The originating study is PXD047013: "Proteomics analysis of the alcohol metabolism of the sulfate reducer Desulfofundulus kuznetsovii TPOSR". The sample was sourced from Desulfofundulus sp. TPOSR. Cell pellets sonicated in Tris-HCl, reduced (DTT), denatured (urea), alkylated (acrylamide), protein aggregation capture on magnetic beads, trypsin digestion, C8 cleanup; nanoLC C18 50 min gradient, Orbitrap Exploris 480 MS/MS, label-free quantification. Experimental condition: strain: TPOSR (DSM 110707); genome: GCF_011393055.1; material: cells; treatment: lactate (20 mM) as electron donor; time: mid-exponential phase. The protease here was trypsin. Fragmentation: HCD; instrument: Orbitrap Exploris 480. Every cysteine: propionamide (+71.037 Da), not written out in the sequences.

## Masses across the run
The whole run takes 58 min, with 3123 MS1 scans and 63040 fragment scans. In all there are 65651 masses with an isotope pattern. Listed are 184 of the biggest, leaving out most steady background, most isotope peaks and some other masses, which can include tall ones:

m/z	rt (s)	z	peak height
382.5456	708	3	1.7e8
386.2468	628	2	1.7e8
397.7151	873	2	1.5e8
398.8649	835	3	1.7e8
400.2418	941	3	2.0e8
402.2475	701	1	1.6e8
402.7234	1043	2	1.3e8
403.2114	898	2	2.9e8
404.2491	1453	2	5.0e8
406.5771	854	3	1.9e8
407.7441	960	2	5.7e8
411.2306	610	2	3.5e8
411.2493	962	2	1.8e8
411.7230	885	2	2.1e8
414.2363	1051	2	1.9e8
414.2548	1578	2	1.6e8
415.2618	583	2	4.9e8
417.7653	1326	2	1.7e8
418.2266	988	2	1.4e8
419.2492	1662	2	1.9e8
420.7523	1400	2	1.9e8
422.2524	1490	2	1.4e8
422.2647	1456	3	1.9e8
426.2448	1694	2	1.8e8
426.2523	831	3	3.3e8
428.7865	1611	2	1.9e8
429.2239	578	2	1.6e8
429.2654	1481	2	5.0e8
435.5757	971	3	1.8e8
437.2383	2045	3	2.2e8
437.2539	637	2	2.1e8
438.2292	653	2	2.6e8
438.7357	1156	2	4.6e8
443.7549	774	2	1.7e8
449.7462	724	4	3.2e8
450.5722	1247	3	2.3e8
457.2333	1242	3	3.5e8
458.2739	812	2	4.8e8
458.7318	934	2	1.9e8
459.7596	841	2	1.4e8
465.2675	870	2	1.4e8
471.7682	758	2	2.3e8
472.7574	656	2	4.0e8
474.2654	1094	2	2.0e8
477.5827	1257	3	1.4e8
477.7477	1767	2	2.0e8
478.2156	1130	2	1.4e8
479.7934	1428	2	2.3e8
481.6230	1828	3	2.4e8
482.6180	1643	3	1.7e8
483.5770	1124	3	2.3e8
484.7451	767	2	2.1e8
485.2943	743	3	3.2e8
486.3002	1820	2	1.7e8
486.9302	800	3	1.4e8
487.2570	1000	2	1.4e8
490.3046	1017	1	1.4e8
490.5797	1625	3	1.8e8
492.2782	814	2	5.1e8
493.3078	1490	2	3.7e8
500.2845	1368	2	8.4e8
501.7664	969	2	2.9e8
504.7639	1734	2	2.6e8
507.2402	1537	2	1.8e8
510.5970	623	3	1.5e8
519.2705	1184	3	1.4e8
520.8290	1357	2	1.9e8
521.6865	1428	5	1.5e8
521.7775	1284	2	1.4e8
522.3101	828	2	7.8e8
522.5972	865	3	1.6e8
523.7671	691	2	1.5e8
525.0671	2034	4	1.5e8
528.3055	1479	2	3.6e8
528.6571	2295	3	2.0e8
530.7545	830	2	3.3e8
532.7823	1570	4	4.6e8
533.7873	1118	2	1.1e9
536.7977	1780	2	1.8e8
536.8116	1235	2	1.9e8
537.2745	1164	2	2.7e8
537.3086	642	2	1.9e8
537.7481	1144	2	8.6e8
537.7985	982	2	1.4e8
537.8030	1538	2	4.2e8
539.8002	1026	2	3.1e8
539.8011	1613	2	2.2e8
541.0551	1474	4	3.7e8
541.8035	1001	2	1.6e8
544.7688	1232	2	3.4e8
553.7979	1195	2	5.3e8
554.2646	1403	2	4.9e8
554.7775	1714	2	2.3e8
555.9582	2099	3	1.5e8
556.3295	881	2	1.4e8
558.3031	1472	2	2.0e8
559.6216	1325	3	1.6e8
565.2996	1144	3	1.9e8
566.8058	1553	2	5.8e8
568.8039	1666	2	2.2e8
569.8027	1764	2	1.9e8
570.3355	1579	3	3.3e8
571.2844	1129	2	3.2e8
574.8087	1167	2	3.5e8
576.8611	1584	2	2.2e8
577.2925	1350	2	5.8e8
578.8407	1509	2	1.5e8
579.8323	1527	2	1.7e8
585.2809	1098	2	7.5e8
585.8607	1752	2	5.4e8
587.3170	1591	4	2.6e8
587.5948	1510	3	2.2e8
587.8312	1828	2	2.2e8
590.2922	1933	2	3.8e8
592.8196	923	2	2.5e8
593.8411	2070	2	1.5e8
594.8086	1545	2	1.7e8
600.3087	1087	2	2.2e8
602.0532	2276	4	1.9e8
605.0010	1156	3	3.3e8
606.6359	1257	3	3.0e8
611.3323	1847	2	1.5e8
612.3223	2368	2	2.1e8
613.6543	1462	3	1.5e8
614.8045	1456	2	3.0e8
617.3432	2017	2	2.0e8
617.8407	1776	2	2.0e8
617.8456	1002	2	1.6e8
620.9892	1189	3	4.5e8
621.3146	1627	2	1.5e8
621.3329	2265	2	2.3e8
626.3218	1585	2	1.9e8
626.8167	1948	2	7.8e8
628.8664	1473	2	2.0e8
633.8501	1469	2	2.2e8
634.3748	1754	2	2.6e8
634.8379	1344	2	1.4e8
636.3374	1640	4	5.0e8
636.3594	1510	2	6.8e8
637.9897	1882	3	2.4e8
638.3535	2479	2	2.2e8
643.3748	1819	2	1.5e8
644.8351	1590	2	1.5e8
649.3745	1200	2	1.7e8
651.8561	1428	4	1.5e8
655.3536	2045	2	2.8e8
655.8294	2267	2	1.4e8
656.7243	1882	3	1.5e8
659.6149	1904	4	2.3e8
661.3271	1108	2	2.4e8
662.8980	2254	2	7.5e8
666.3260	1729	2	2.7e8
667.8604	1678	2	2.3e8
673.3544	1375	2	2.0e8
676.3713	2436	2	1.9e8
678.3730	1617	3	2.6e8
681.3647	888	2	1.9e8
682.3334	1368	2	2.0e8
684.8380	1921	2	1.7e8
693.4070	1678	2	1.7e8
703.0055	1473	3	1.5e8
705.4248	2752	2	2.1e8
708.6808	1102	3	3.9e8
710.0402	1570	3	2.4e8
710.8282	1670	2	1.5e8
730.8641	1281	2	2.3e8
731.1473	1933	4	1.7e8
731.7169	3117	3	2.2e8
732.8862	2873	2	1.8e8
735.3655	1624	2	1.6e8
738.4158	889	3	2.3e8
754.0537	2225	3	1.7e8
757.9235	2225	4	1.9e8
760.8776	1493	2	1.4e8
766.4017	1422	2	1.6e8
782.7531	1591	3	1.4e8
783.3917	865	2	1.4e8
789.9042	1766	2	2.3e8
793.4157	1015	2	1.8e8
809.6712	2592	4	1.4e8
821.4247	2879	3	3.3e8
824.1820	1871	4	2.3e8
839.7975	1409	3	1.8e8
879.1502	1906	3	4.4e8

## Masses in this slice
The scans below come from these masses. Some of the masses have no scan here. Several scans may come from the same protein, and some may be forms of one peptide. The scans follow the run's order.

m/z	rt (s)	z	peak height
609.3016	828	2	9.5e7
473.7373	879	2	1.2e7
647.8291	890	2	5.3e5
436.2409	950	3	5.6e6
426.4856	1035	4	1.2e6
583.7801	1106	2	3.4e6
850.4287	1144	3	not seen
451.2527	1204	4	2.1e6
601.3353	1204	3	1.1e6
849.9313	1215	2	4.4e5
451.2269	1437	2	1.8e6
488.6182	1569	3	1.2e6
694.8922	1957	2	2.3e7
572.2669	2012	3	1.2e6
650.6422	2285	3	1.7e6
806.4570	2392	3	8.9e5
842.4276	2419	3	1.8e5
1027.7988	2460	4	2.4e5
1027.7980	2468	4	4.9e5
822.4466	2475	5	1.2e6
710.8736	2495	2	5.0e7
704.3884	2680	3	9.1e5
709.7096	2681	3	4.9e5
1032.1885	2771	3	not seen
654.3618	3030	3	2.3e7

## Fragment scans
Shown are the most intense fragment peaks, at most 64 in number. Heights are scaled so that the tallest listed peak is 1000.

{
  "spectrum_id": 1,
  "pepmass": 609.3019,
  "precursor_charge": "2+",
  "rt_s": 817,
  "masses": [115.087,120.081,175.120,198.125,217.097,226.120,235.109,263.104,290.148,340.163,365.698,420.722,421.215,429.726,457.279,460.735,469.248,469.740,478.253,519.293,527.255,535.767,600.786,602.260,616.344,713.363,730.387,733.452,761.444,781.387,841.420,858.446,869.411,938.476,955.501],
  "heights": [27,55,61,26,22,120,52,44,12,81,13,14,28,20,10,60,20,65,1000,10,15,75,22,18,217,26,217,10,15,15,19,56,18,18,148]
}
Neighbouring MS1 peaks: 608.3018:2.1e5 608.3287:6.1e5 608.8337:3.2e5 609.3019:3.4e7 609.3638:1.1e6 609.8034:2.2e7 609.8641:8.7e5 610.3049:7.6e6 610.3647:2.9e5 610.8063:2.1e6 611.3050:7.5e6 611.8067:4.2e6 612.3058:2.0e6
Putative peptide: FDPQNPTKDR
Assignment confidence: 99%
Source protein: a variant or close relative of Dissimilatory sulfite reductase beta subunit (SAMN02745219_00873, A0A1M6DA33, Desulfofundulus thermosubterraneus)
Peak labels:
* 175.120 = y1+
* 290.148 = y2+
* 519.293 = y4+
* 616.344 = y5+
* 730.387 = y6+
* 365.698 = y6++
* 858.446 = y7+
* 429.726 = y7++
* 955.501 = y8+
* 478.253 = y8++
* 535.767 = y9++
* 263.104 = b2+
* 602.260 = b5+
* 713.363 = y6-NH3+
* 841.420 = y7-NH3+
* 420.722 = y7-H2O++
* 421.215 = y7-NH3++
* 938.476 = y8-NH3+
* 469.248 = y8-H2O++
* 469.740 = y8-NH3++
* 527.255 = y9-NH3++
* 235.109 = a2+
* 600.786 = prec-NH3++
* 198.125 = int. PQ-CO
* 226.120 = int. PQ
* 340.163 = int. PQN
* 120.081 = imm. F

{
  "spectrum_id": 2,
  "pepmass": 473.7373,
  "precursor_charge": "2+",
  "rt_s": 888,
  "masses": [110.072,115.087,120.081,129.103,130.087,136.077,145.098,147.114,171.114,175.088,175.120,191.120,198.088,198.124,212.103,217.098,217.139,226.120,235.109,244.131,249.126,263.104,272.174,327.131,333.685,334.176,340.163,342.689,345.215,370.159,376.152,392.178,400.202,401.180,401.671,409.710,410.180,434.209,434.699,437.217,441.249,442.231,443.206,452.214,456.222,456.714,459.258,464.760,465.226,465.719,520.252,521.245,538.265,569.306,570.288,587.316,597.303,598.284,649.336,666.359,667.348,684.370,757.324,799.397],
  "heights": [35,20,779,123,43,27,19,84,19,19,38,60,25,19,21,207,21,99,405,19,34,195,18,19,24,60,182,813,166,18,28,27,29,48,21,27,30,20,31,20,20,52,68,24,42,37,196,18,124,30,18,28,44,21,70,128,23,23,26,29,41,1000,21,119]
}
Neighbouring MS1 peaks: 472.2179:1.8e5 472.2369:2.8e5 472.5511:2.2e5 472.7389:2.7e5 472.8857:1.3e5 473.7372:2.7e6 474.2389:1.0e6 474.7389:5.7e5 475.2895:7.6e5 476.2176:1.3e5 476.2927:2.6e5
Relative to scan 1, the neutral mass is about 271.13 Da lighter. The peaks in common include scan 1's b2+. Shifted by that mass, divided by the ion's charge: that scan's y5+ to 345.215 (y3+ here), y6+ to 459.258 (y4+ here), y7+ to 587.316 (y5+ here), y8+ to 684.370 (y6+ here), y8++ to 342.689 (y6++ here).
Putative peptide: FDPQNPTK
Assignment confidence: 99%
Source protein: a variant or close relative of Dissimilatory sulfite reductase beta subunit (SAMN02745219_00873, A0A1M6DA33, Desulfofundulus thermosubterraneus)
Peak labels:
* 147.114 = y1+
* 345.215 = y3+
* 459.258 = y4+
* 587.316 = y5+
* 684.370 = y6+
* 342.689 = y6++
* 799.397 = y7+
* 400.202 = y7++
* 263.104 = b2+
* 129.103 = y1-H2O+
* 130.087 = y1-NH3+
* 441.249 = y4-H2O+
* 442.231 = y4-NH3+
* 569.306 = y5-H2O+
* 570.288 = y5-NH3+
* 666.359 = y6-H2O+
* 667.348 = y6-NH3+
* 333.685 = y6-H2O++
* 334.176 = y6-NH3++
* 235.109 = a2+
* 465.226 = prec-NH3++
* 198.124 = int. PQ-CO
* 212.103 = int. NP
* 226.120 = int. PQ
* 340.163 = int. PQN
* 437.217 = int. PQNP
* 538.265 = int. PQNPT
* 120.081 = imm. F

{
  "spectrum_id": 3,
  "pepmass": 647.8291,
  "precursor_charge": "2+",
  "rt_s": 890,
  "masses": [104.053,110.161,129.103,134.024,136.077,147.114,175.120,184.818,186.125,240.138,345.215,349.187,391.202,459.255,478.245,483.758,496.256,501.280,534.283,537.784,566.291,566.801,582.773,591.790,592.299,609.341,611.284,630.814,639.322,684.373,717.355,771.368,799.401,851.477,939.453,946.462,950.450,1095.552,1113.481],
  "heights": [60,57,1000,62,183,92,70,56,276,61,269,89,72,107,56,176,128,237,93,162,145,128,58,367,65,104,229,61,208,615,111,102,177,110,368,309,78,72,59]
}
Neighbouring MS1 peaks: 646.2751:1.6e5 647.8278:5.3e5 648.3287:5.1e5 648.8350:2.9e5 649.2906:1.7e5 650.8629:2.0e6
Putative peptide: FGKYDPQNPTK
Assignment confidence: 99%
Source protein: Dissimilatory sulfite reductase beta subunit (SAMN02745219_00873, A0A1M6DA33, Desulfofundulus thermosubterraneus)
Peak labels:
* 147.114 = y1+
* 345.215 = y3+
* 459.255 = y4+
* 684.373 = y6+
* 799.401 = y7+
* 496.256 = b4+
* 611.284 = b5+
* 950.450 = b8+
* 129.103 = y1-H2O+
* 391.202 = y7-H2O++
* 478.245 = b4-H2O+
* 639.322 = prec-NH3++
* 349.187 = int. GKY
* 136.077 = imm. Y

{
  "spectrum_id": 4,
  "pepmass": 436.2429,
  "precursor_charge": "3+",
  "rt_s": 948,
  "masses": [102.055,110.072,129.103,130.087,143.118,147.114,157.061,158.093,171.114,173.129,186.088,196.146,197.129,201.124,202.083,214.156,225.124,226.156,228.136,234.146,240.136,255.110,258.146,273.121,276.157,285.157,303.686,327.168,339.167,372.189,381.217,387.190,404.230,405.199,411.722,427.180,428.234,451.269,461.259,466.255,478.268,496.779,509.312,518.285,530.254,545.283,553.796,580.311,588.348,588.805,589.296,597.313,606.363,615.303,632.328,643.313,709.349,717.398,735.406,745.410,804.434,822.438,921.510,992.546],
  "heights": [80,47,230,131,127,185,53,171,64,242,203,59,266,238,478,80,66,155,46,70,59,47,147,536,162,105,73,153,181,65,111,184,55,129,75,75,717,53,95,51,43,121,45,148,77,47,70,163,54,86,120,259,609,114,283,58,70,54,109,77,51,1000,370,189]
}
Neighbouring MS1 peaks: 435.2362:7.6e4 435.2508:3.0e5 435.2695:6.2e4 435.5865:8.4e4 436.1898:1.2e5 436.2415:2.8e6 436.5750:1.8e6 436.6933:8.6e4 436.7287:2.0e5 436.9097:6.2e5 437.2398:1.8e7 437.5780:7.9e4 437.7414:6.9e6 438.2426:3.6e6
Putative peptide: ISNAVSEPKFSK
Assignment confidence: 90%
Source protein: Dissimilatory sulfite reductase beta subunit (SAMN02745219_00873, A0A1M6DA33, Desulfofundulus thermosubterraneus)
Peak labels:
* 147.114 = y1+
* 234.146 = y2+
* 381.217 = y3+
* 509.312 = y4+
* 606.363 = y5+
* 303.686 = y5++
* 735.406 = y6+
* 822.438 = y7+
* 411.722 = y7++
* 921.510 = y8+
* 461.259 = y8++
* 992.546 = y9+
* 496.779 = y9++
* 553.796 = y10++
* 597.313 = y11++
* 201.124 = b2+
* 129.103 = y1-H2O+
* 130.087 = y1-NH3+
* 588.348 = y5-H2O+
* 717.398 = y6-H2O+
* 804.434 = y7-H2O+
* 545.283 = y10-NH3++
* 588.805 = y11-NH3++
* 173.129 = a2+
* 143.118 = int. AV-CO
* 158.093 = int. NA-CO
* 171.114 = int. AV
* 186.088 = int. NA
* 202.083 = int. SN
* 226.156 = int. PK
* 240.136 = int. AVS-H2O
* 255.110 = int. SNA-H2O
* 258.146 = int. AVS
* 273.121 = int. SNA
* 285.157 = int. NAV
* 372.189 = int. SNAV
* 387.190 = int. AVSE
* 102.055 = imm. E

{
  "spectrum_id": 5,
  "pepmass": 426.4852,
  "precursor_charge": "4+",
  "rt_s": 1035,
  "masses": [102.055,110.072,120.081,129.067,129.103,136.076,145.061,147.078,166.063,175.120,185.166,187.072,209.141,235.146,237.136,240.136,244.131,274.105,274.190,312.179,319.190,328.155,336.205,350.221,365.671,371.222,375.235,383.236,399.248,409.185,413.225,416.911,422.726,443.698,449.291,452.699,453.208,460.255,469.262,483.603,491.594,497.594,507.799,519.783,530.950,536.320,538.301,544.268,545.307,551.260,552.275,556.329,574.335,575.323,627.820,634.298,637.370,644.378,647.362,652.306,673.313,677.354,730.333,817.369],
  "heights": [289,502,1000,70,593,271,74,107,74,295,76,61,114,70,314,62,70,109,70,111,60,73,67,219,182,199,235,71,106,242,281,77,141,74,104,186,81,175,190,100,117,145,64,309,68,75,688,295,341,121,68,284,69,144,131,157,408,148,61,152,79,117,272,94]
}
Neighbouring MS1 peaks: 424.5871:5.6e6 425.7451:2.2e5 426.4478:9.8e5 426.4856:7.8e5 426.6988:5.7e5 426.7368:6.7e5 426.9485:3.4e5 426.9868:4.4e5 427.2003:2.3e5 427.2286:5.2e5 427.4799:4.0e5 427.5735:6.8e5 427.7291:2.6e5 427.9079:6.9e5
Putative peptide: LVHVSETGDKVYTVR
Assignment confidence: 99%
Source protein: Dissimilatory sulfite reductase beta subunit (SAMN02745219_00873, A0A1M6DA33, Desulfofundulus thermosubterraneus)
Peak labels:
* 175.120 = y1+
* 274.190 = y2+
* 375.235 = y3+
* 538.301 = y4+
* 637.370 = y5+
* 319.190 = y5++
* 383.236 = y6++
* 469.262 = y8++
* 519.783 = y9++
* 627.820 = y11++
* 677.354 = y12++
* 497.594 = y13+++
* 350.221 = b3+
* 449.291 = b4+
* 536.320 = b5+
* 460.255 = y8-H2O++
* 647.362 = b6-H2O+
* 185.166 = a2+
* 274.105 = int. TGD
* 336.205 = int. VHV
* 453.208 = int. HVSE
* 102.055 = imm. E
* 110.072 = imm. H
* 136.076 = imm. Y

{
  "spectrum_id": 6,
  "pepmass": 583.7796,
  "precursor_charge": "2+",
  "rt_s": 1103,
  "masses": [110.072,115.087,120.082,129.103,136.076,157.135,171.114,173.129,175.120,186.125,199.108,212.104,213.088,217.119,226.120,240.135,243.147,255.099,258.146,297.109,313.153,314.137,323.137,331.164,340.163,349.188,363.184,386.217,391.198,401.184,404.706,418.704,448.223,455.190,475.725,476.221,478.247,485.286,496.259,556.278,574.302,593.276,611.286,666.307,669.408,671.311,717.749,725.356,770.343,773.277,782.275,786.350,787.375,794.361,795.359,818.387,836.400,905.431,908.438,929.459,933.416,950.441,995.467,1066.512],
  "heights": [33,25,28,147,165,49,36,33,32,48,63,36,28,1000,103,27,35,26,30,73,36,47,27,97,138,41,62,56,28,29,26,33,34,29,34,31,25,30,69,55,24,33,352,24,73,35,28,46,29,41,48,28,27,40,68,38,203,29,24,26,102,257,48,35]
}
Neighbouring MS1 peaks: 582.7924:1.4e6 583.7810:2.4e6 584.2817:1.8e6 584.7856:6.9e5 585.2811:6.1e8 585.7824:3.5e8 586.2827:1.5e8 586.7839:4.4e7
Relative to scan 3, the neutral mass is about 128.10 Da lighter. The peaks in common include that scan's b4+, b5+ and b8+. Moved by the same mass: scan 3's y3+ to 217.119 (y2+ here), y4+ to 331.164 (y3+ here), y6+ to 556.278 (y5+ here), y7+ to 671.311 (y6+ here).
Putative peptide: FGKYDPQNPT
Assignment confidence: 65%
Source protein: Dissimilatory sulfite reductase beta subunit (SAMN02745219_00873, A0A1M6DA33, Desulfofundulus thermosubterraneus), if the peptide is right
Peak labels:
* 217.119 = y2+
* 331.164 = y3+
* 556.278 = y5+
* 671.311 = y6+
* 496.259 = b4+
* 611.286 = b5+
* 836.400 = b7+
* 418.704 = b7++
* 950.441 = b8+
* 475.725 = b8++
* 199.108 = y2-H2O+
* 313.153 = y3-H2O+
* 314.137 = y3-NH3+
* 478.247 = b4-H2O+
* 593.276 = b5-H2O+
* 818.387 = b7-H2O+
* 933.416 = b8-NH3+
* 186.125 = int. GK
* 212.104 = int. NP
* 213.088 = int. DP
* 226.120 = int. PQ
* 340.163 = int. PQN
* 349.188 = int. GKY
* 455.190 = int. DPQN
* 120.082 = imm. F
* 136.076 = imm. Y

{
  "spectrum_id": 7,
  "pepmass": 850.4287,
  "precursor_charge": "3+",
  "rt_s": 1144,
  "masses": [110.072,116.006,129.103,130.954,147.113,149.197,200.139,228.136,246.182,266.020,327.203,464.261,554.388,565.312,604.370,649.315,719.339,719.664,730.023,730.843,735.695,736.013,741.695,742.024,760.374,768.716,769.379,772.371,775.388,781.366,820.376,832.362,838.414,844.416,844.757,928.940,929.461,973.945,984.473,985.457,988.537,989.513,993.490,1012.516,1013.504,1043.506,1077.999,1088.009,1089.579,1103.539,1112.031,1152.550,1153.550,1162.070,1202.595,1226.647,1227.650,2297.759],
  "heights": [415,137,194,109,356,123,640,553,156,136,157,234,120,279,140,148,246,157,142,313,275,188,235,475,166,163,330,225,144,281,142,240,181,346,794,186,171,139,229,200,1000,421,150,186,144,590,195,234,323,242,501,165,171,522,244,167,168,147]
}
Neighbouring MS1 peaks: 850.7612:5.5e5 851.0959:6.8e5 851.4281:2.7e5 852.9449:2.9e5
Putative peptide: NIVHTQGYVHCHTPATDASSLVK
Assignment confidence: 99%
Source protein: Dissimilatory sulfite reductase beta subunit (SAMN02745219_00873, A0A1M6DA33, Desulfofundulus thermosubterraneus)
Peak labels:
* 147.113 = y1+
* 246.182 = y2+
* 604.370 = y6+
* 988.537 = y10+
* 1089.579 = y11+
* 1226.647 = y12+
* 769.379 = y14++
* 928.940 = y17++
* 1043.506 = y19++
* 1112.031 = y20++
* 741.695 = y20+++
* 228.136 = b2+
* 327.203 = b3+
* 464.261 = b4+
* 565.312 = b5+
* 1012.516 = b9+
* 730.843 = b12++
* 781.366 = b13++
* 1152.550 = b21++
* 129.103 = y1-H2O+
* 760.374 = y14-H2O++
* 984.473 = y18-NH3++
* 1103.539 = y20-NH3++
* 772.371 = b13-H2O++
* 200.139 = a2+
* 844.416 = prec-H2O+++
* 844.757 = prec-NH3+++
* 110.072 = imm. H
* 742.024 = y20+++ 13C
* 1227.650 = y12+ 13C

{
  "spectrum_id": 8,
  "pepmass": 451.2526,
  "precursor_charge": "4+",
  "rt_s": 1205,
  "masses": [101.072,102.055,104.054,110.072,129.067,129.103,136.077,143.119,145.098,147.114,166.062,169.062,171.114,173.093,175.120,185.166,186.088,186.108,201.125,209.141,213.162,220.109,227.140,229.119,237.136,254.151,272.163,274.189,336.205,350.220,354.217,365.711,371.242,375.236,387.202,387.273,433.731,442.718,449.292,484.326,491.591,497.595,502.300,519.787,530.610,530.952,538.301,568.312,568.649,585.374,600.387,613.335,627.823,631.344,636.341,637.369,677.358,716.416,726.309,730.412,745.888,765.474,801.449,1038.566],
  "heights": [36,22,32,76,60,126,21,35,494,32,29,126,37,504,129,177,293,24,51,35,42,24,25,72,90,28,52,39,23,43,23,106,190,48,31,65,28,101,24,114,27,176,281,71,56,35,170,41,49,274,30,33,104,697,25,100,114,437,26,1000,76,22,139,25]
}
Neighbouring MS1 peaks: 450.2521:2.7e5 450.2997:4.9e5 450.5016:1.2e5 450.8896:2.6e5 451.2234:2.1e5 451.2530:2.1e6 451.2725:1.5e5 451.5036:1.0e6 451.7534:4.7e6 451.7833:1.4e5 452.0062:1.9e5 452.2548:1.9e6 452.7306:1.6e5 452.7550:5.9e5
Relative to scan 5, the neutral mass is about 99.07 Da heavier. Shared peaks include that scan's y2+, y3+, y4+, y5+, y9++, y11++, y12++ and y13+++. Moved by the same mass: scan 5's b3+ to 449.292 (b4+ here).
Putative peptide: VLVHVSETGDKVYTVR
Assignment confidence: 99%
Source protein: Dissimilatory sulfite reductase beta subunit (SAMN02745219_00873, A0A1M6DA33, Desulfofundulus thermosubterraneus)
Peak labels:
* 175.120 = y1+
* 274.189 = y2+
* 375.236 = y3+
* 538.301 = y4+
* 637.369 = y5+
* 765.474 = y6+
* 1038.566 = y9+
* 519.787 = y9++
* 627.823 = y11++
* 677.358 = y12++
* 745.888 = y13++
* 497.595 = y13+++
* 530.610 = y14+++
* 568.312 = y15+++
* 213.162 = b2+
* 449.292 = b4+
* 185.166 = a2+
* 336.205 = int. VHV
* 350.220 = int. LVH
* 102.055 = imm. E
* 110.072 = imm. H
* 136.077 = imm. Y
* 568.649 = y15+++ 13C

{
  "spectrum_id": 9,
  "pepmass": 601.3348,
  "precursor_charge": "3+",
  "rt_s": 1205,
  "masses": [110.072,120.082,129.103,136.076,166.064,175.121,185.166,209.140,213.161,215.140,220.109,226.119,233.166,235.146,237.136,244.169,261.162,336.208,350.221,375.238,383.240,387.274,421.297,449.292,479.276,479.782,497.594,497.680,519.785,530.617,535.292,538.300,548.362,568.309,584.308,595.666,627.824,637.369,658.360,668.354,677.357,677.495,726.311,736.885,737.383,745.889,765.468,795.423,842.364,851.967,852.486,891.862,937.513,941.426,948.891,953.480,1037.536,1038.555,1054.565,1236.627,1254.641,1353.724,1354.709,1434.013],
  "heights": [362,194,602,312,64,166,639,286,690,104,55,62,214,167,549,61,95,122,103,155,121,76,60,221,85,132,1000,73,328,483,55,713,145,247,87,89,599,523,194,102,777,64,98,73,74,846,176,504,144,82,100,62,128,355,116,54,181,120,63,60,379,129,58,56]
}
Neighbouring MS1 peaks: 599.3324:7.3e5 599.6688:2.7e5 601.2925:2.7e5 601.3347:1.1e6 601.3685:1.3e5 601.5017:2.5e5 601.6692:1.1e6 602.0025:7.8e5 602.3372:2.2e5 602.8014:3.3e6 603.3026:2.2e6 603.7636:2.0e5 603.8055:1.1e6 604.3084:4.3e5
The same neutral mass as scan 8, at another charge and at about the same time. Shared peaks include that scan's y6+, y9+, y9++, y11++, y12++, y13++, y13+++ and y14+++.
Putative peptide: VLVHVSETGDKVYTVR
Assignment confidence: 99%
Source protein: Dissimilatory sulfite reductase beta subunit (SAMN02745219_00873, A0A1M6DA33, Desulfofundulus thermosubterraneus)
Peak labels:
* 175.121 = y1+
* 375.238 = y3+
* 538.300 = y4+
* 637.369 = y5+
* 765.468 = y6+
* 383.240 = y6++
* 937.513 = y8+
* 1038.555 = y9+
* 519.785 = y9++
* 584.308 = y10++
* 1254.641 = y11+
* 627.824 = y11++
* 1353.724 = y12+
* 677.357 = y12++
* 745.889 = y13++
* 497.594 = y13+++
* 795.423 = y14++
* 530.617 = y14+++
* 851.967 = y15++
* 213.161 = b2+
* 449.292 = b4+
* 548.362 = b5+
* 1037.536 = b10+
* 1236.627 = y11-H2O+
* 668.354 = y12-H2O++
* 736.885 = y13-H2O++
* 737.383 = y13-NH3++
* 185.166 = a2+
* 421.297 = a4+
* 595.666 = prec-NH3+++
* 209.140 = int. VH-CO
* 237.136 = int. VH
* 336.208 = int. VHV
* 350.221 = int. LVH
* 110.072 = imm. H
* 136.076 = imm. Y

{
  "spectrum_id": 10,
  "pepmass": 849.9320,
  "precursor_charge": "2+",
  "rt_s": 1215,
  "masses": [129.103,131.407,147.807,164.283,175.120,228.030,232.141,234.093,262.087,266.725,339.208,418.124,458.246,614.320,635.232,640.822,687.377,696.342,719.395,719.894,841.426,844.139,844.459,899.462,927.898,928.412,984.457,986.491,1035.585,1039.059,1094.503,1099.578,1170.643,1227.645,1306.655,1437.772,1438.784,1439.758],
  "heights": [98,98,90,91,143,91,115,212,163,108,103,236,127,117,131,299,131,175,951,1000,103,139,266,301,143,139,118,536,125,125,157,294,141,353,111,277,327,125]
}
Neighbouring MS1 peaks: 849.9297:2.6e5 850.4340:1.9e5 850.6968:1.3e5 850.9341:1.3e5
Putative peptide: SCPLGAISPDKTPEGR
Assignment confidence: 99%
Source protein: Dissimilatory sulfite reductase beta subunit (SAMN02745219_00873, A0A1M6DA33, Desulfofundulus thermosubterraneus)
Peak labels:
* 175.120 = y1+
* 232.141 = y2+
* 687.377 = y6+
* 899.462 = y8+
* 986.491 = y9+
* 1099.578 = y10+
* 1227.645 = y12+
* 614.320 = y12++
* 1437.772 = y14+
* 719.395 = y14++
* 262.087 = b2+
* 234.093 = a2+
* 841.426 = prec-NH3++
* 719.894 = y14++ 13C
* 1438.784 = y14+ 13C

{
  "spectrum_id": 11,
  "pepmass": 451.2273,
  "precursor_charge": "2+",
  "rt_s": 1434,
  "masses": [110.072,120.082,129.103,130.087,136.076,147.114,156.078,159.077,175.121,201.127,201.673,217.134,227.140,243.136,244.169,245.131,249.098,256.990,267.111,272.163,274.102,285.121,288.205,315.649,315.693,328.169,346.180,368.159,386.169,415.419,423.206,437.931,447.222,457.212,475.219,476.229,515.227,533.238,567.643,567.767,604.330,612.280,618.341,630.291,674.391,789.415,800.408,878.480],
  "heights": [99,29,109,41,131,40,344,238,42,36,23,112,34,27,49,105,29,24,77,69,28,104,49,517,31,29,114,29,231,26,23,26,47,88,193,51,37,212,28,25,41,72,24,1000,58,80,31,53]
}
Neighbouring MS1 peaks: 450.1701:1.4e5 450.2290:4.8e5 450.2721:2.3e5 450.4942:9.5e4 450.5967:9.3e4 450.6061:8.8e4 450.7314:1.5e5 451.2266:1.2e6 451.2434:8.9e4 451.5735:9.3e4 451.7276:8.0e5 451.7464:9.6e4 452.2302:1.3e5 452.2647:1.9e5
Putative peptide: TGIPFTEH
Assignment confidence: 99%
Source protein: Dissimilatory sulfite reductase beta subunit (SAMN02745219_00873, A0A1M6DA33, Desulfofundulus thermosubterraneus)
Peak labels:
* 156.078 = y1+
* 285.121 = y2+
* 386.169 = y3+
* 533.238 = y4+
* 630.291 = y5+
* 315.649 = y5++
* 159.077 = b2+
* 272.163 = b3+
* 267.111 = y2-H2O+
* 368.159 = y3-H2O+
* 515.227 = y4-H2O+
* 612.280 = y5-H2O+
* 244.169 = a3+
* 217.134 = int. PF-CO
* 245.131 = int. PF
* 328.169 = int. PFT-H2O
* 346.180 = int. PFT
* 475.219 = int. PFTE
* 110.072 = imm. H
* 120.082 = imm. F

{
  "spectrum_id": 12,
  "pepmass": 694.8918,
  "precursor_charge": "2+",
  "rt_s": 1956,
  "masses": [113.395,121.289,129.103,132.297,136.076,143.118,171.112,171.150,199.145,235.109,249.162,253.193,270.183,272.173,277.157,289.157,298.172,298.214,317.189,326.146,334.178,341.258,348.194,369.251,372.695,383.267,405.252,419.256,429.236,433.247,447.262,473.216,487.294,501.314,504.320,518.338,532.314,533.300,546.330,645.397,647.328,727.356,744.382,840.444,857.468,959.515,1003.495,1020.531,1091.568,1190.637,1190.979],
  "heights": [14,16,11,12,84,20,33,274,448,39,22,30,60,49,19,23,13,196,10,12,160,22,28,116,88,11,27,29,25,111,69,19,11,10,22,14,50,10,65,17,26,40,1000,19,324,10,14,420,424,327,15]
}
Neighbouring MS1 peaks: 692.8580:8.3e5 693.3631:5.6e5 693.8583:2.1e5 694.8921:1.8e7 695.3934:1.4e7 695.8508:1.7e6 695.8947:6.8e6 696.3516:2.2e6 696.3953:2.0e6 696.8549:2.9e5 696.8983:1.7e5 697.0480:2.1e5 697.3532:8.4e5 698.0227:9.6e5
Putative peptide: VVVAYLPNNFPR
Assignment confidence: 99%
Source protein: Dissimilatory sulfite reductase beta subunit (SAMN02745219_00873, A0A1M6DA33, Desulfofundulus thermosubterraneus)
Peak labels:
* 272.173 = y2+
* 647.328 = y5+
* 744.382 = y6+
* 372.695 = y6++
* 857.468 = y7+
* 429.236 = y7++
* 1020.531 = y8+
* 1091.568 = y9+
* 1190.637 = y10+
* 199.145 = b2+
* 298.214 = b3+
* 369.251 = b4+
* 532.314 = b5+
* 645.397 = b6+
* 727.356 = y6-NH3+
* 840.444 = y7-NH3+
* 1003.495 = y8-NH3+
* 171.150 = a2+
* 341.258 = a4+
* 504.320 = a5+
* 143.118 = int. VA-CO
* 171.112 = int. VA
* 235.109 = int. AY
* 249.162 = int. YL-CO
* 270.183 = int. VVA
* 277.157 = int. YL
* 326.146 = int. PNN
* 334.178 = int. VAY
* 348.194 = int. AYL
* 433.247 = int. VVAY
* 447.262 = int. VAYL
* 473.216 = int. PNNF
* 136.076 = imm. Y

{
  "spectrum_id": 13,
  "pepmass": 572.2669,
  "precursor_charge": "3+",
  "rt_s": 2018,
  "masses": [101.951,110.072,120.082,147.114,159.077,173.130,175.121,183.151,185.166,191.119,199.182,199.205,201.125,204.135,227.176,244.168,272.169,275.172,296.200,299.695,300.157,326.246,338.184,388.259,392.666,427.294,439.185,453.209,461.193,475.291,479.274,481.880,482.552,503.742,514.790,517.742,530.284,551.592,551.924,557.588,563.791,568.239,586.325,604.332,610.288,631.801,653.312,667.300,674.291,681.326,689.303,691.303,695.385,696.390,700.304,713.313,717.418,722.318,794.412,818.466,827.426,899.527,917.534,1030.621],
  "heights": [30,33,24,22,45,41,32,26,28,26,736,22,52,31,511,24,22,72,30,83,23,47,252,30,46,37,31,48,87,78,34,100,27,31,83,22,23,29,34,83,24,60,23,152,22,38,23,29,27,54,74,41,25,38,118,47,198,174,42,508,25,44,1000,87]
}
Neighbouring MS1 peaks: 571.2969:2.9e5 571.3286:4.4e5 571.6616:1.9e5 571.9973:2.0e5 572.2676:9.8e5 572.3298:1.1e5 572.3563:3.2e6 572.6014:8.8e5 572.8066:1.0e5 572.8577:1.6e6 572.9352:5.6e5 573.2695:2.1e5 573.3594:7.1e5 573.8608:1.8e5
Putative peptide: TGIPFTEHLIDDYR with a calcium ion in place of two protons (+37.947 Da) (unlocalised)
Assignment confidence: 90%
Source protein: Dissimilatory sulfite reductase beta subunit (SAMN02745219_00873, A0A1M6DA33, Desulfofundulus thermosubterraneus)
Peak labels:
* 175.121 = y1+
* 338.184 = y2+
* 453.209 = y3+
* 568.239 = y4+
* 681.326 = y5+
* 794.412 = y6+
* 722.318 = y11++
* 481.880 = y11+++
* 159.077 = b2+
* 461.193 = b8++
* 517.742 = b9++
* 631.801 = b11++
* 689.303 = b12++
* 713.313 = y11-H2O++
* 244.168 = a3+
* 110.072 = imm. H
* 120.082 = imm. F

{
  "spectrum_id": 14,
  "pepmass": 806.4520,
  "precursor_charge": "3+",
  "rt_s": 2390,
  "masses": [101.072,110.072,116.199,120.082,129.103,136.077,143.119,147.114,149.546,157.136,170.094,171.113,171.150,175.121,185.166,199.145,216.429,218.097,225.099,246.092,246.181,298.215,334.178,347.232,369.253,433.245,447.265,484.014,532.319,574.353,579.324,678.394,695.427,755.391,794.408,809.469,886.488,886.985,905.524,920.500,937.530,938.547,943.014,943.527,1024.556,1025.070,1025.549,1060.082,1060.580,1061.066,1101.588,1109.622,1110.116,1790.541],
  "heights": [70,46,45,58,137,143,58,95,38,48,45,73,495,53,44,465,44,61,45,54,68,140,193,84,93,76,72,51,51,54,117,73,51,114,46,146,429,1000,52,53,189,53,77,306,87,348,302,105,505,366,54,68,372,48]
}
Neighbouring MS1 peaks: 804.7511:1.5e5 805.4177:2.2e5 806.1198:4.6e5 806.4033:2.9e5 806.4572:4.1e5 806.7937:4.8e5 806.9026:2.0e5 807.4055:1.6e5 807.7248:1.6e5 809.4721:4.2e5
Putative peptide: VVVAYLPNN(deam)FPRFPEVVQTVK
Assignment confidence: 45%
Other candidates: VVVAYLPN(deam)NFPRFPEVVQTVK (prob. 35%)
The site of the modification is ambiguous.
Source protein: Dissimilatory sulfite reductase beta subunit (SAMN02745219_00873, A0A1M6DA33, Desulfofundulus thermosubterraneus), if the peptide is right
Peak labels (first sequence):
* 147.114 = y1+
* 246.181 = y2+
* 347.232 = y3+
* 574.353 = y5+
* 886.985 = y15++
* 943.527 = y16++
* 1025.070 = y17++
* 1060.580 = y18++
* 1110.116 = y19++
* 199.145 = b2+
* 298.215 = b3+
* 369.253 = b4+
* 532.319 = b5+
* 129.103 = y1-H2O+
* 1101.588 = y19-NH3++
* 171.150 = a2+
* 143.119 = int. VA-CO
* 171.113 = int. VA
* 334.178 = int. VAY
* 447.265 = int. VAYL
* 101.072 = imm. Q
* 120.082 = imm. F
* 136.077 = imm. Y

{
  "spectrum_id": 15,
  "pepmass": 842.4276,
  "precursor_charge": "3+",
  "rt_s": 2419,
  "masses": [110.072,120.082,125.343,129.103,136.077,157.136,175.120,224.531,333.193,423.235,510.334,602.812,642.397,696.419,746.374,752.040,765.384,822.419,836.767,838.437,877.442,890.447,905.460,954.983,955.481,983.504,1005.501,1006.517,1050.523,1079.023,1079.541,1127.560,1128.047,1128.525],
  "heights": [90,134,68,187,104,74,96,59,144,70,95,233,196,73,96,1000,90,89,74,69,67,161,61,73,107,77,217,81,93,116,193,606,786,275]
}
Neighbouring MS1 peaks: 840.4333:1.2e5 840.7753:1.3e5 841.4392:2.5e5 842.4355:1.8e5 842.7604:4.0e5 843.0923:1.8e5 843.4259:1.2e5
Putative peptide: TGIPFTEHLID(-h2o)DYRLAYDTFR
Assignment confidence: 45%
Other candidates: TGIPFTEHLIDD(-h2o)YRLAYDTFR (prob. 45%)
The site of the modification is ambiguous.
Source protein: Dissimilatory sulfite reductase beta subunit (SAMN02745219_00873, A0A1M6DA33, Desulfofundulus thermosubterraneus)
Peak labels (first sequence):
* 175.120 = y1+
* 423.235 = y3+
* 602.812 = y9++
* 765.384 = y12++
* 890.447 = y14++
* 954.983 = y15++
* 1005.501 = y16++
* 1079.023 = y17++
* 1127.560 = y18++
* 752.040 = y18+++
* 746.374 = b7+
* 877.442 = b15++
* 110.072 = imm. H
* 120.082 = imm. F
* 136.077 = imm. Y
* 955.481 = y15++ 13C

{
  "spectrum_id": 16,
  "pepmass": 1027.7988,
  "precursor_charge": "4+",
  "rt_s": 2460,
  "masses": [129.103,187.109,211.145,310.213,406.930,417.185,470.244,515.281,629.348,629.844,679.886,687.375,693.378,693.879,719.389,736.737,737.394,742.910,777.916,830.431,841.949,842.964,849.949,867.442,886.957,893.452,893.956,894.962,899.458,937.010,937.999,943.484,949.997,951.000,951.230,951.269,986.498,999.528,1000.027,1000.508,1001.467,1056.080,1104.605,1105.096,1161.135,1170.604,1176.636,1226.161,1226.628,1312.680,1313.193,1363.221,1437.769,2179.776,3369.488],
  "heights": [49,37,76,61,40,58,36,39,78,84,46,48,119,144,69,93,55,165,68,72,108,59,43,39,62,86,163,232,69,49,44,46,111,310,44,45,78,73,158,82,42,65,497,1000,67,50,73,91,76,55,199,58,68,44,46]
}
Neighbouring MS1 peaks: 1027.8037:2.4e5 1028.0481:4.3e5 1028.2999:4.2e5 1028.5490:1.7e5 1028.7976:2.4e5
Compared with scan 10, this peptide measures about 2409.32 Da heavier. Shared peaks include that scan's y6+, y8+, y9+, y14+ and y14++.
Putative peptide: KPPIIDHEVIDQVCELPLVISSCPLGAISPDKTPEGR
Assignment confidence: 90%
Source protein: Dissimilatory sulfite reductase beta subunit (SAMN02745219_00873, A0A1M6DA33, Desulfofundulus thermosubterraneus)
Peak labels:
* 687.375 = y6+
* 899.458 = y8+
* 986.498 = y9+
* 1170.604 = y11+
* 1437.769 = y14+
* 719.389 = y14++
* 893.452 = y17++
* 949.997 = y18++
* 1104.605 = y21++
* 736.737 = y21+++
* 1161.135 = y22++
* 1312.680 = y24++
* 515.281 = b9++
* 629.348 = b11++
* 693.378 = b12++
* 742.910 = b13++
* 951.000 = b16++
* 999.528 = b17++
* 1056.080 = b18++
* 737.394 = b19+++
* 310.213 = int. PLV
* 417.185 = int. CEL
* 629.844 = b11++ 13C
* 693.879 = b12++ 13C
* 893.956 = y17++ 13C
* 1000.027 = b17++ 13C

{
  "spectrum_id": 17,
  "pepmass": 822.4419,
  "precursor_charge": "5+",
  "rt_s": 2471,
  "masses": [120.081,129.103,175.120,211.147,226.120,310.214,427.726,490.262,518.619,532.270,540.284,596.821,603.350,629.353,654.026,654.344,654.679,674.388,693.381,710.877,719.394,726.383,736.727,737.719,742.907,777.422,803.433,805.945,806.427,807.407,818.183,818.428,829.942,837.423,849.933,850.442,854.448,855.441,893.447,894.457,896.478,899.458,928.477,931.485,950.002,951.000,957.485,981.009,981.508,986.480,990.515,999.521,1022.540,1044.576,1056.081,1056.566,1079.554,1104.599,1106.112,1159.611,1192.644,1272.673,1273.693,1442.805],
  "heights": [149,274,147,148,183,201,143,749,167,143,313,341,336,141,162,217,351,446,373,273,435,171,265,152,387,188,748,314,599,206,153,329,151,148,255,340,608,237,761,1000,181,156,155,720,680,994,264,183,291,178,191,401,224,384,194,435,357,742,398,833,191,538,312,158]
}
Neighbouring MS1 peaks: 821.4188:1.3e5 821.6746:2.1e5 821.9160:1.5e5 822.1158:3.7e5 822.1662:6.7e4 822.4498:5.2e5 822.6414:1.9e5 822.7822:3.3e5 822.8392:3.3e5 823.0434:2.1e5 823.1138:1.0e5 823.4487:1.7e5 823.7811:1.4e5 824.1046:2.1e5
The same neutral mass as scan 16, at another charge and at about the same time. The peaks in common include scan 16's b18++, y8+, y9+, y14++, y17++, y18++, y21++ and y21+++.
Putative peptide: KPPIIDHEVIDQVCELPLVISSCPLGAISPDKTPEGR
Assignment confidence: 90%
Source protein: Dissimilatory sulfite reductase beta subunit (SAMN02745219_00873, A0A1M6DA33, Desulfofundulus thermosubterraneus)
Peak labels:
* 175.120 = y1+
* 899.458 = y8+
* 986.480 = y9+
* 719.394 = y14++
* 806.427 = y15++
* 849.933 = y16++
* 893.447 = y17++
* 950.002 = y18++
* 1104.599 = y21++
* 736.727 = y21+++
* 629.353 = b11++
* 693.381 = b12++
* 742.907 = b13++
* 829.942 = b14++
* 894.457 = b15++
* 951.000 = b16++
* 999.521 = b17++
* 1056.081 = b18++
* 710.877 = y14-NH3++
* 990.515 = b17-H2O++
* 310.214 = int. PLV
* 850.442 = y16++ 13C

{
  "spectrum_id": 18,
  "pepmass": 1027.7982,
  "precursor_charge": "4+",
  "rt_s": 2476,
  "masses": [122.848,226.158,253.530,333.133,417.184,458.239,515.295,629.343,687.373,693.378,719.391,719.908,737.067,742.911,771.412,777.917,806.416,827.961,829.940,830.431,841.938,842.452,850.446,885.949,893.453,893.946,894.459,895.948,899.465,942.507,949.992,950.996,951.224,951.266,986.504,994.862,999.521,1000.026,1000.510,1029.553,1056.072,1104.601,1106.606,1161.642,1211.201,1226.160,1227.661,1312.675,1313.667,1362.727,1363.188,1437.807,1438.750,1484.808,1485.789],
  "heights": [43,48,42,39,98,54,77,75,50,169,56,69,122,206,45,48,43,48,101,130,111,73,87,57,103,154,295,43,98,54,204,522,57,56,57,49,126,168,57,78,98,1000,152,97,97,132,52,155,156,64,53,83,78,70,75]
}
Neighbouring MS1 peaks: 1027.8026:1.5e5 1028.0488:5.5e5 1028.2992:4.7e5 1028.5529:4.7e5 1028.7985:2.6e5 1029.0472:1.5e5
Same precursor as scan 16 and at about the same time. Recurring here: that scan's y6+, y8+, y9+, y14++, y17++, y18++, y21++ and y24++.
Putative peptide: KPPIIDHEVIDQVCELPLVISSCPLGAISPDKTPEGR
Assignment confidence: 99%
Source protein: Dissimilatory sulfite reductase beta subunit (SAMN02745219_00873, A0A1M6DA33, Desulfofundulus thermosubterraneus)
Peak labels:
* 458.239 = y4+
* 687.373 = y6+
* 899.465 = y8+
* 986.504 = y9+
* 1227.661 = y12+
* 719.391 = y14++
* 806.416 = y15++
* 893.453 = y17++
* 949.992 = y18++
* 1104.601 = y21++
* 1312.675 = y24++
* 226.158 = b2+
* 1029.553 = b9+
* 515.295 = b9++
* 629.343 = b11++
* 693.378 = b12++
* 1484.808 = b13+
* 742.911 = b13++
* 829.940 = b14++
* 894.459 = b15++
* 950.996 = b16++
* 999.521 = b17++
* 1056.072 = b18++
* 885.949 = b15-NH3++
* 417.184 = int. CEL
* 1000.026 = b17++ 13C

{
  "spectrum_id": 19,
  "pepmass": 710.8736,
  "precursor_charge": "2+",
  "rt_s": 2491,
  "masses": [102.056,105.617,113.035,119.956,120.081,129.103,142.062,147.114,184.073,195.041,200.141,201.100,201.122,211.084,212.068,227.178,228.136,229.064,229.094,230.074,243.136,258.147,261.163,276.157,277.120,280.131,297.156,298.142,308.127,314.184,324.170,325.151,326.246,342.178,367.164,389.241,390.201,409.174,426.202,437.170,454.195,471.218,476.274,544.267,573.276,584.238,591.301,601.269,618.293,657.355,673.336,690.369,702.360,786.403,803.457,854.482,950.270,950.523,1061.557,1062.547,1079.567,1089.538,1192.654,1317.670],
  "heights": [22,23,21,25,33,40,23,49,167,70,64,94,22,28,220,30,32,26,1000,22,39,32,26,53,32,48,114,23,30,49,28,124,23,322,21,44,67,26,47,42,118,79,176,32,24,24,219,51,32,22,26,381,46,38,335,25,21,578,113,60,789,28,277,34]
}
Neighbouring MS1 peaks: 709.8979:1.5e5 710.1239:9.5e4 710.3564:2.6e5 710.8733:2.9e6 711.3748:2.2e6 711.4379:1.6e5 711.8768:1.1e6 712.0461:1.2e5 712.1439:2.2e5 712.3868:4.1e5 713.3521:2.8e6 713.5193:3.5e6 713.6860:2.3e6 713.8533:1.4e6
Putative peptide: NNIEFIVDSLEK
Assignment confidence: 99%
Source protein: Dissimilatory sulfite reductase beta subunit (SAMN02745219_00873, A0A1M6DA33, Desulfofundulus thermosubterraneus)
Peak labels:
* 147.114 = y1+
* 276.157 = y2+
* 389.241 = y3+
* 476.274 = y4+
* 591.301 = y5+
* 690.369 = y6+
* 803.457 = y7+
* 950.523 = y8+
* 1079.567 = y9+
* 1192.654 = y10+
* 229.094 = b2+
* 342.178 = b3+
* 471.218 = b4+
* 618.293 = b5+
* 129.103 = y1-H2O+
* 258.147 = y2-H2O+
* 673.336 = y6-NH3+
* 1061.557 = y9-H2O+
* 1062.547 = y9-NH3+
* 211.084 = b2-H2O+
* 212.068 = b2-NH3+
* 324.170 = b3-H2O+
* 325.151 = b3-NH3+
* 454.195 = b4-NH3+
* 601.269 = b5-NH3+
* 201.100 = a2+
* 314.184 = a3+
* 702.360 = prec-NH3++
* 200.141 = int. NI-CO
* 228.136 = int. NI
* 243.136 = int. IE
* 261.163 = int. FI
* 277.120 = int. EF
* 102.056 = imm. E
* 120.081 = imm. F

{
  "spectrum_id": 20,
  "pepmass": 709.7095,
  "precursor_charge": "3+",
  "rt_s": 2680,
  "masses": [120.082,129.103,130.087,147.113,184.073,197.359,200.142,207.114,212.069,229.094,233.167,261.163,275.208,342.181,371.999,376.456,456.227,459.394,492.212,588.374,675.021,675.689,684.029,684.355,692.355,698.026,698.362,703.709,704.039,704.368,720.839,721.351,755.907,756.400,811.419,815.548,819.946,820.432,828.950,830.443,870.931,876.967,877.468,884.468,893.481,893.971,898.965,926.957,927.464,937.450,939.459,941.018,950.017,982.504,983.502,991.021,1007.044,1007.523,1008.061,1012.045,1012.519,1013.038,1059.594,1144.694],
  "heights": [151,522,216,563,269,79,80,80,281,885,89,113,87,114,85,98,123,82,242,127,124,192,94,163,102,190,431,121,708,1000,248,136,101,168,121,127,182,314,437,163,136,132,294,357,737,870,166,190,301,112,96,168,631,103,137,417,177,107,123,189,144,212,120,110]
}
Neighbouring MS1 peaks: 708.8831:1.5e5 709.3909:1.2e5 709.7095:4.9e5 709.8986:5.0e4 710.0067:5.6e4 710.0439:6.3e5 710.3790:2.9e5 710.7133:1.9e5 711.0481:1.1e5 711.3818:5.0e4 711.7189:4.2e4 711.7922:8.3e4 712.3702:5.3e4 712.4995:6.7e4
Compared with scan 19, this peptide measures about 706.37 Da heavier. The peaks in common include that scan's b2+, b3+ and y1+.
Putative peptide: NNIEFIVDSLEKVEALKK with a calcium ion in place of two protons (+37.947 Da); the site is not settled
Assignment confidence: 90%
Source protein: Dissimilatory sulfite reductase beta subunit (SAMN02745219_00873, A0A1M6DA33, Desulfofundulus thermosubterraneus)
Peak labels:
* 147.113 = y1+
* 275.208 = y2+
* 588.374 = y5+
* 815.548 = y7+
* 1144.694 = y10+
* 828.950 = y14++
* 893.481 = y15++
* 950.017 = y16++
* 1007.044 = y17++
* 229.094 = b2+
* 342.181 = b3+
* 830.443 = b7+
* 720.839 = b12++
* 926.957 = b16++
* 129.103 = y1-H2O+
* 130.087 = y1-NH3+
* 819.946 = y14-H2O++
* 820.432 = y14-NH3++
* 884.468 = y15-H2O++
* 941.018 = y16-H2O++
* 212.069 = b2-NH3+
* 982.504 = b17-NH3++
* 703.709 = prec-H2O+++
* 704.039 = prec-NH3+++
* 233.167 = int. FI-CO
* 261.163 = int. FI
* 120.082 = imm. F
* 704.368 = prec-NH3+++ 13C
* 927.464 = b16++ 13C

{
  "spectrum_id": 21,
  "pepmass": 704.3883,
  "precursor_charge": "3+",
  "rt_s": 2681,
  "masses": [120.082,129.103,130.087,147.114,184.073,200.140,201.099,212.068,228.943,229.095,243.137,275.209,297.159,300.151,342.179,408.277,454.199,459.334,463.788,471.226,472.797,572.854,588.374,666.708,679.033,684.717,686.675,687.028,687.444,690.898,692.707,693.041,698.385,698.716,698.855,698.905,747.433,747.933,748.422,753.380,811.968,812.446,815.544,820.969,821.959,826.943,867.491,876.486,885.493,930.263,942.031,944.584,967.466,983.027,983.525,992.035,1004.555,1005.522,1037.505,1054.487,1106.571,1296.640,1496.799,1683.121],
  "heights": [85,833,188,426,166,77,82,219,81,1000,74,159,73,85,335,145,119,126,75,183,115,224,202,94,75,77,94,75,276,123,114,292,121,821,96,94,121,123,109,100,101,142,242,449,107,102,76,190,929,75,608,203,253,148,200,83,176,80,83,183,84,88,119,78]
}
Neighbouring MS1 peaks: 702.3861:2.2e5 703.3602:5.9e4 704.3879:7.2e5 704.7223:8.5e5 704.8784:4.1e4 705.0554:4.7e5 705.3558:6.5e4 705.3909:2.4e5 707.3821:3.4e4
Relative to scan 20, this peptide measures about 15.96 Da lighter. The peaks in common include that scan's b2+, b3+, y1+, y2+, y5+ and y7+. Shifted by that mass, divided by the ion's charge: that scan's y14++ to 820.969, y15++ to 885.493, y16++ to 942.031.
Putative peptide: NNIEFIVDSLEKVEALKK and a sodium ion in place of a proton (+21.982 Da), position not fixed by the fragments
Assignment confidence: 90%
Source protein: Dissimilatory sulfite reductase beta subunit (SAMN02745219_00873, A0A1M6DA33, Desulfofundulus thermosubterraneus)
Peak labels:
* 147.114 = y1+
* 275.209 = y2+
* 459.334 = y4+
* 588.374 = y5+
* 687.444 = y6+
* 815.544 = y7+
* 408.277 = y7++
* 944.584 = y8+
* 472.797 = y8++
* 572.854 = y10++
* 690.898 = y12++
* 747.433 = y13++
* 820.969 = y14++
* 885.493 = y15++
* 942.031 = y16++
* 229.095 = b2+
* 342.179 = b3+
* 471.226 = b4+
* 967.466 = b8+
* 1054.487 = b9+
* 983.027 = b17++
* 129.103 = y1-H2O+
* 130.087 = y1-NH3+
* 463.788 = y8-H2O++
* 811.968 = y14-H2O++
* 812.446 = y14-NH3++
* 876.486 = y15-H2O++
* 212.068 = b2-NH3+
* 454.199 = b4-NH3+
* 753.380 = b13-H2O++
* 201.099 = a2+
* 698.385 = prec-H2O+++
* 698.716 = prec-NH3+++
* 243.137 = int. IE
* 120.082 = imm. F
* 747.933 = y13++ 13C
* 983.525 = b17++ 13C

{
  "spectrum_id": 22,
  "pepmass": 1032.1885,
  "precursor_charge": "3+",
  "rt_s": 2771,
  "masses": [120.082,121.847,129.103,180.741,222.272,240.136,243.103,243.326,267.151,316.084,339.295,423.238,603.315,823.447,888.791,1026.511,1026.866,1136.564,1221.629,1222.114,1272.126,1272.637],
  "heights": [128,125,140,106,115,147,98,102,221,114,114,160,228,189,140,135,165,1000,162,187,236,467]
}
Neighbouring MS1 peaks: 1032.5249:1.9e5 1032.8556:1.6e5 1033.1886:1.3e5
Putative peptide: FFEKTGIPFTEHLIDDYRLAYDTFR
Assignment confidence: 60%
Source protein: Dissimilatory sulfite reductase beta subunit (SAMN02745219_00873, A0A1M6DA33, Desulfofundulus thermosubterraneus), if the peptide is right
Peak labels:
* 423.238 = y3+
* 1136.564 = y18++
* 1221.629 = y20++
* 1272.126 = y21++
* 823.447 = b7+
* 267.151 = a2+
* 1026.511 = prec-NH3+++
* 120.082 = imm. F
* 1272.637 = y21++ 13C

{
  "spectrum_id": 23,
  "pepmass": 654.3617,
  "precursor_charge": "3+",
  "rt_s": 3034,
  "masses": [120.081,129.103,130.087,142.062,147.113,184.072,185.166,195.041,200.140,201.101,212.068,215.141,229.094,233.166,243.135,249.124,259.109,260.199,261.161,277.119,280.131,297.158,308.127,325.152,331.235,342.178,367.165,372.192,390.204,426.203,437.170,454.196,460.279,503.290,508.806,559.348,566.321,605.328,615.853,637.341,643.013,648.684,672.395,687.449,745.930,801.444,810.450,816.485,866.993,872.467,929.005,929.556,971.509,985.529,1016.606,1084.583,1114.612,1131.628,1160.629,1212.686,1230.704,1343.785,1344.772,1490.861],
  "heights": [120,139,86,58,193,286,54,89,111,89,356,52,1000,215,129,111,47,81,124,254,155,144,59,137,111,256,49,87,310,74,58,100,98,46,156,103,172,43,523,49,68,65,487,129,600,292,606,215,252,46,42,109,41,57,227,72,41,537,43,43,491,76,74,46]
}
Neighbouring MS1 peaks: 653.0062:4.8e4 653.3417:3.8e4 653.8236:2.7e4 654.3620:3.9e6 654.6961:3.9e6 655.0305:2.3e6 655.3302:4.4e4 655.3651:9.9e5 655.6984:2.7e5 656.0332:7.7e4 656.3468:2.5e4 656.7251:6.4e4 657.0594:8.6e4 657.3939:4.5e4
Compared with scan 19, this peptide measures about 540.33 Da heavier. Recurring here: that scan's b2+, b3+ and y1+. Moved by the same mass: that scan's y2+ to 816.485 (y7+ here), y4+ to 1016.606 (y9+ here), y5+ to 1131.628 (y10+ here), y6+ to 1230.704 (y11+ here), y7+ to 1343.785 (y12+ here).
Putative peptide: NNIEFIVDSLEKVEALK
Assignment confidence: 99%
Source protein: Dissimilatory sulfite reductase beta subunit (SAMN02745219_00873, A0A1M6DA33, Desulfofundulus thermosubterraneus)
Peak labels:
* 147.113 = y1+
* 260.199 = y2+
* 331.235 = y3+
* 460.279 = y4+
* 559.348 = y5+
* 687.449 = y6+
* 816.485 = y7+
* 1016.606 = y9+
* 508.806 = y9++
* 1131.628 = y10+
* 566.321 = y10++
* 1230.704 = y11+
* 615.853 = y11++
* 1343.785 = y12+
* 672.395 = y12++
* 1490.861 = y13+
* 745.930 = y13++
* 810.450 = y14++
* 866.993 = y15++
* 229.094 = b2+
* 342.178 = b3+
* 129.103 = y1-H2O+
* 130.087 = y1-NH3+
* 1114.612 = y10-NH3+
* 1212.686 = y11-H2O+
* 801.444 = y14-H2O++
* 212.068 = b2-NH3+
* 325.152 = b3-NH3+
* 454.196 = b4-NH3+
* 201.101 = a2+
* 648.684 = prec-NH3+++
* 215.141 = int. IE-CO
* 233.166 = int. FI-CO
* 243.135 = int. IE
* 249.124 = int. EF-CO
* 259.109 = int. EF-H2O
* 261.161 = int. FI
* 277.119 = int. EF
* 372.192 = int. IEF-H2O
* 390.204 = int. IEF
* 503.290 = int. IEFI
* 120.081 = imm. F

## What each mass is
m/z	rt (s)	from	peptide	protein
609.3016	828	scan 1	FDPQNPTKDR	a variant or close relative of Dissimilatory sulfite reductase beta subunit (A0A1M6DA33)
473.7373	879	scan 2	FDPQNPTK	a variant or close relative of Dissimilatory sulfite reductase beta subunit (A0A1M6DA33)
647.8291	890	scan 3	FGKYDPQNPTK	Dissimilatory sulfite reductase beta subunit (A0A1M6DA33)
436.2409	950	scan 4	ISNAVSEPKFSK	Dissimilatory sulfite reductase beta subunit (A0A1M6DA33)
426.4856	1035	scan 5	LVHVSETGDKVYTVR	Dissimilatory sulfite reductase beta subunit (A0A1M6DA33)
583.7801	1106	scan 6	FGKYDPQNPT (uncertain)	Dissimilatory sulfite reductase beta subunit (A0A1M6DA33), if the peptide is right
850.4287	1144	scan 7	NIVHTQGYVHCHTPATDASSLVK	Dissimilatory sulfite reductase beta subunit (A0A1M6DA33)
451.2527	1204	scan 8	VLVHVSETGDKVYTVR	Dissimilatory sulfite reductase beta subunit (A0A1M6DA33)
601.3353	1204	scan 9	VLVHVSETGDKVYTVR	Dissimilatory sulfite reductase beta subunit (A0A1M6DA33)
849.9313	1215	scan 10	SCPLGAISPDKTPEGR	Dissimilatory sulfite reductase beta subunit (A0A1M6DA33)
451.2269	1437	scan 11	TGIPFTEH	Dissimilatory sulfite reductase beta subunit (A0A1M6DA33)
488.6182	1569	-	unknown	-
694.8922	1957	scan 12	VVVAYLPNNFPR	Dissimilatory sulfite reductase beta subunit (A0A1M6DA33)
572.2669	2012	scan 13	TGIPFTEHLIDDYR, carrying a calcium ion in place of two protons (+37.947 Da) at an undetermined site	Dissimilatory sulfite reductase beta subunit (A0A1M6DA33)
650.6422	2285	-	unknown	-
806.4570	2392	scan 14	VVVAYLPNN(deam)FPRFPEVVQTVK (only a guess)	Dissimilatory sulfite reductase beta subunit (A0A1M6DA33), if the peptide is right
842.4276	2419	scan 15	TGIPFTEHLID(-h2o)DYRLAYDTFR (site uncertain)	Dissimilatory sulfite reductase beta subunit (A0A1M6DA33)
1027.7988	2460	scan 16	KPPIIDHEVIDQVCELPLVISSCPLGAISPDKTPEGR	Dissimilatory sulfite reductase beta subunit (A0A1M6DA33)
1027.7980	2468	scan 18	KPPIIDHEVIDQVCELPLVISSCPLGAISPDKTPEGR	Dissimilatory sulfite reductase beta subunit (A0A1M6DA33)
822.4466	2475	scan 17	KPPIIDHEVIDQVCELPLVISSCPLGAISPDKTPEGR	Dissimilatory sulfite reductase beta subunit (A0A1M6DA33)
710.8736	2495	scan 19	NNIEFIVDSLEK	Dissimilatory sulfite reductase beta subunit (A0A1M6DA33)
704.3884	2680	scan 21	NNIEFIVDSLEKVEALKK plus a sodium ion in place of a proton (+21.982 Da), site not determined	Dissimilatory sulfite reductase beta subunit (A0A1M6DA33)
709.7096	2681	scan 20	NNIEFIVDSLEKVEALKK, carrying a calcium ion in place of two protons (+37.947 Da) at an undetermined site	Dissimilatory sulfite reductase beta subunit (A0A1M6DA33)
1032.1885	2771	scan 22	FFEKTGIPFTEHLIDDYRLAYDTFR (uncertain)	Dissimilatory sulfite reductase beta subunit (A0A1M6DA33), if the peptide is right
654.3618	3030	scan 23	NNIEFIVDSLEKVEALK	Dissimilatory sulfite reductase beta subunit (A0A1M6DA33)

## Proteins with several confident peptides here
- Scans 1, 2, 3, 4, 5, 7, 8, 9, 10, 11, 12, 13, 15, 16, 17, 18, 19, 20, 21 and 23: 16 peptides of Dissimilatory sulfite reductase beta subunit (SAMN02745219_00873, A0A1M6DA33, Desulfofundulus thermosubterraneus) or of its close relatives. Scans 6, 14 and 22 may belong here too.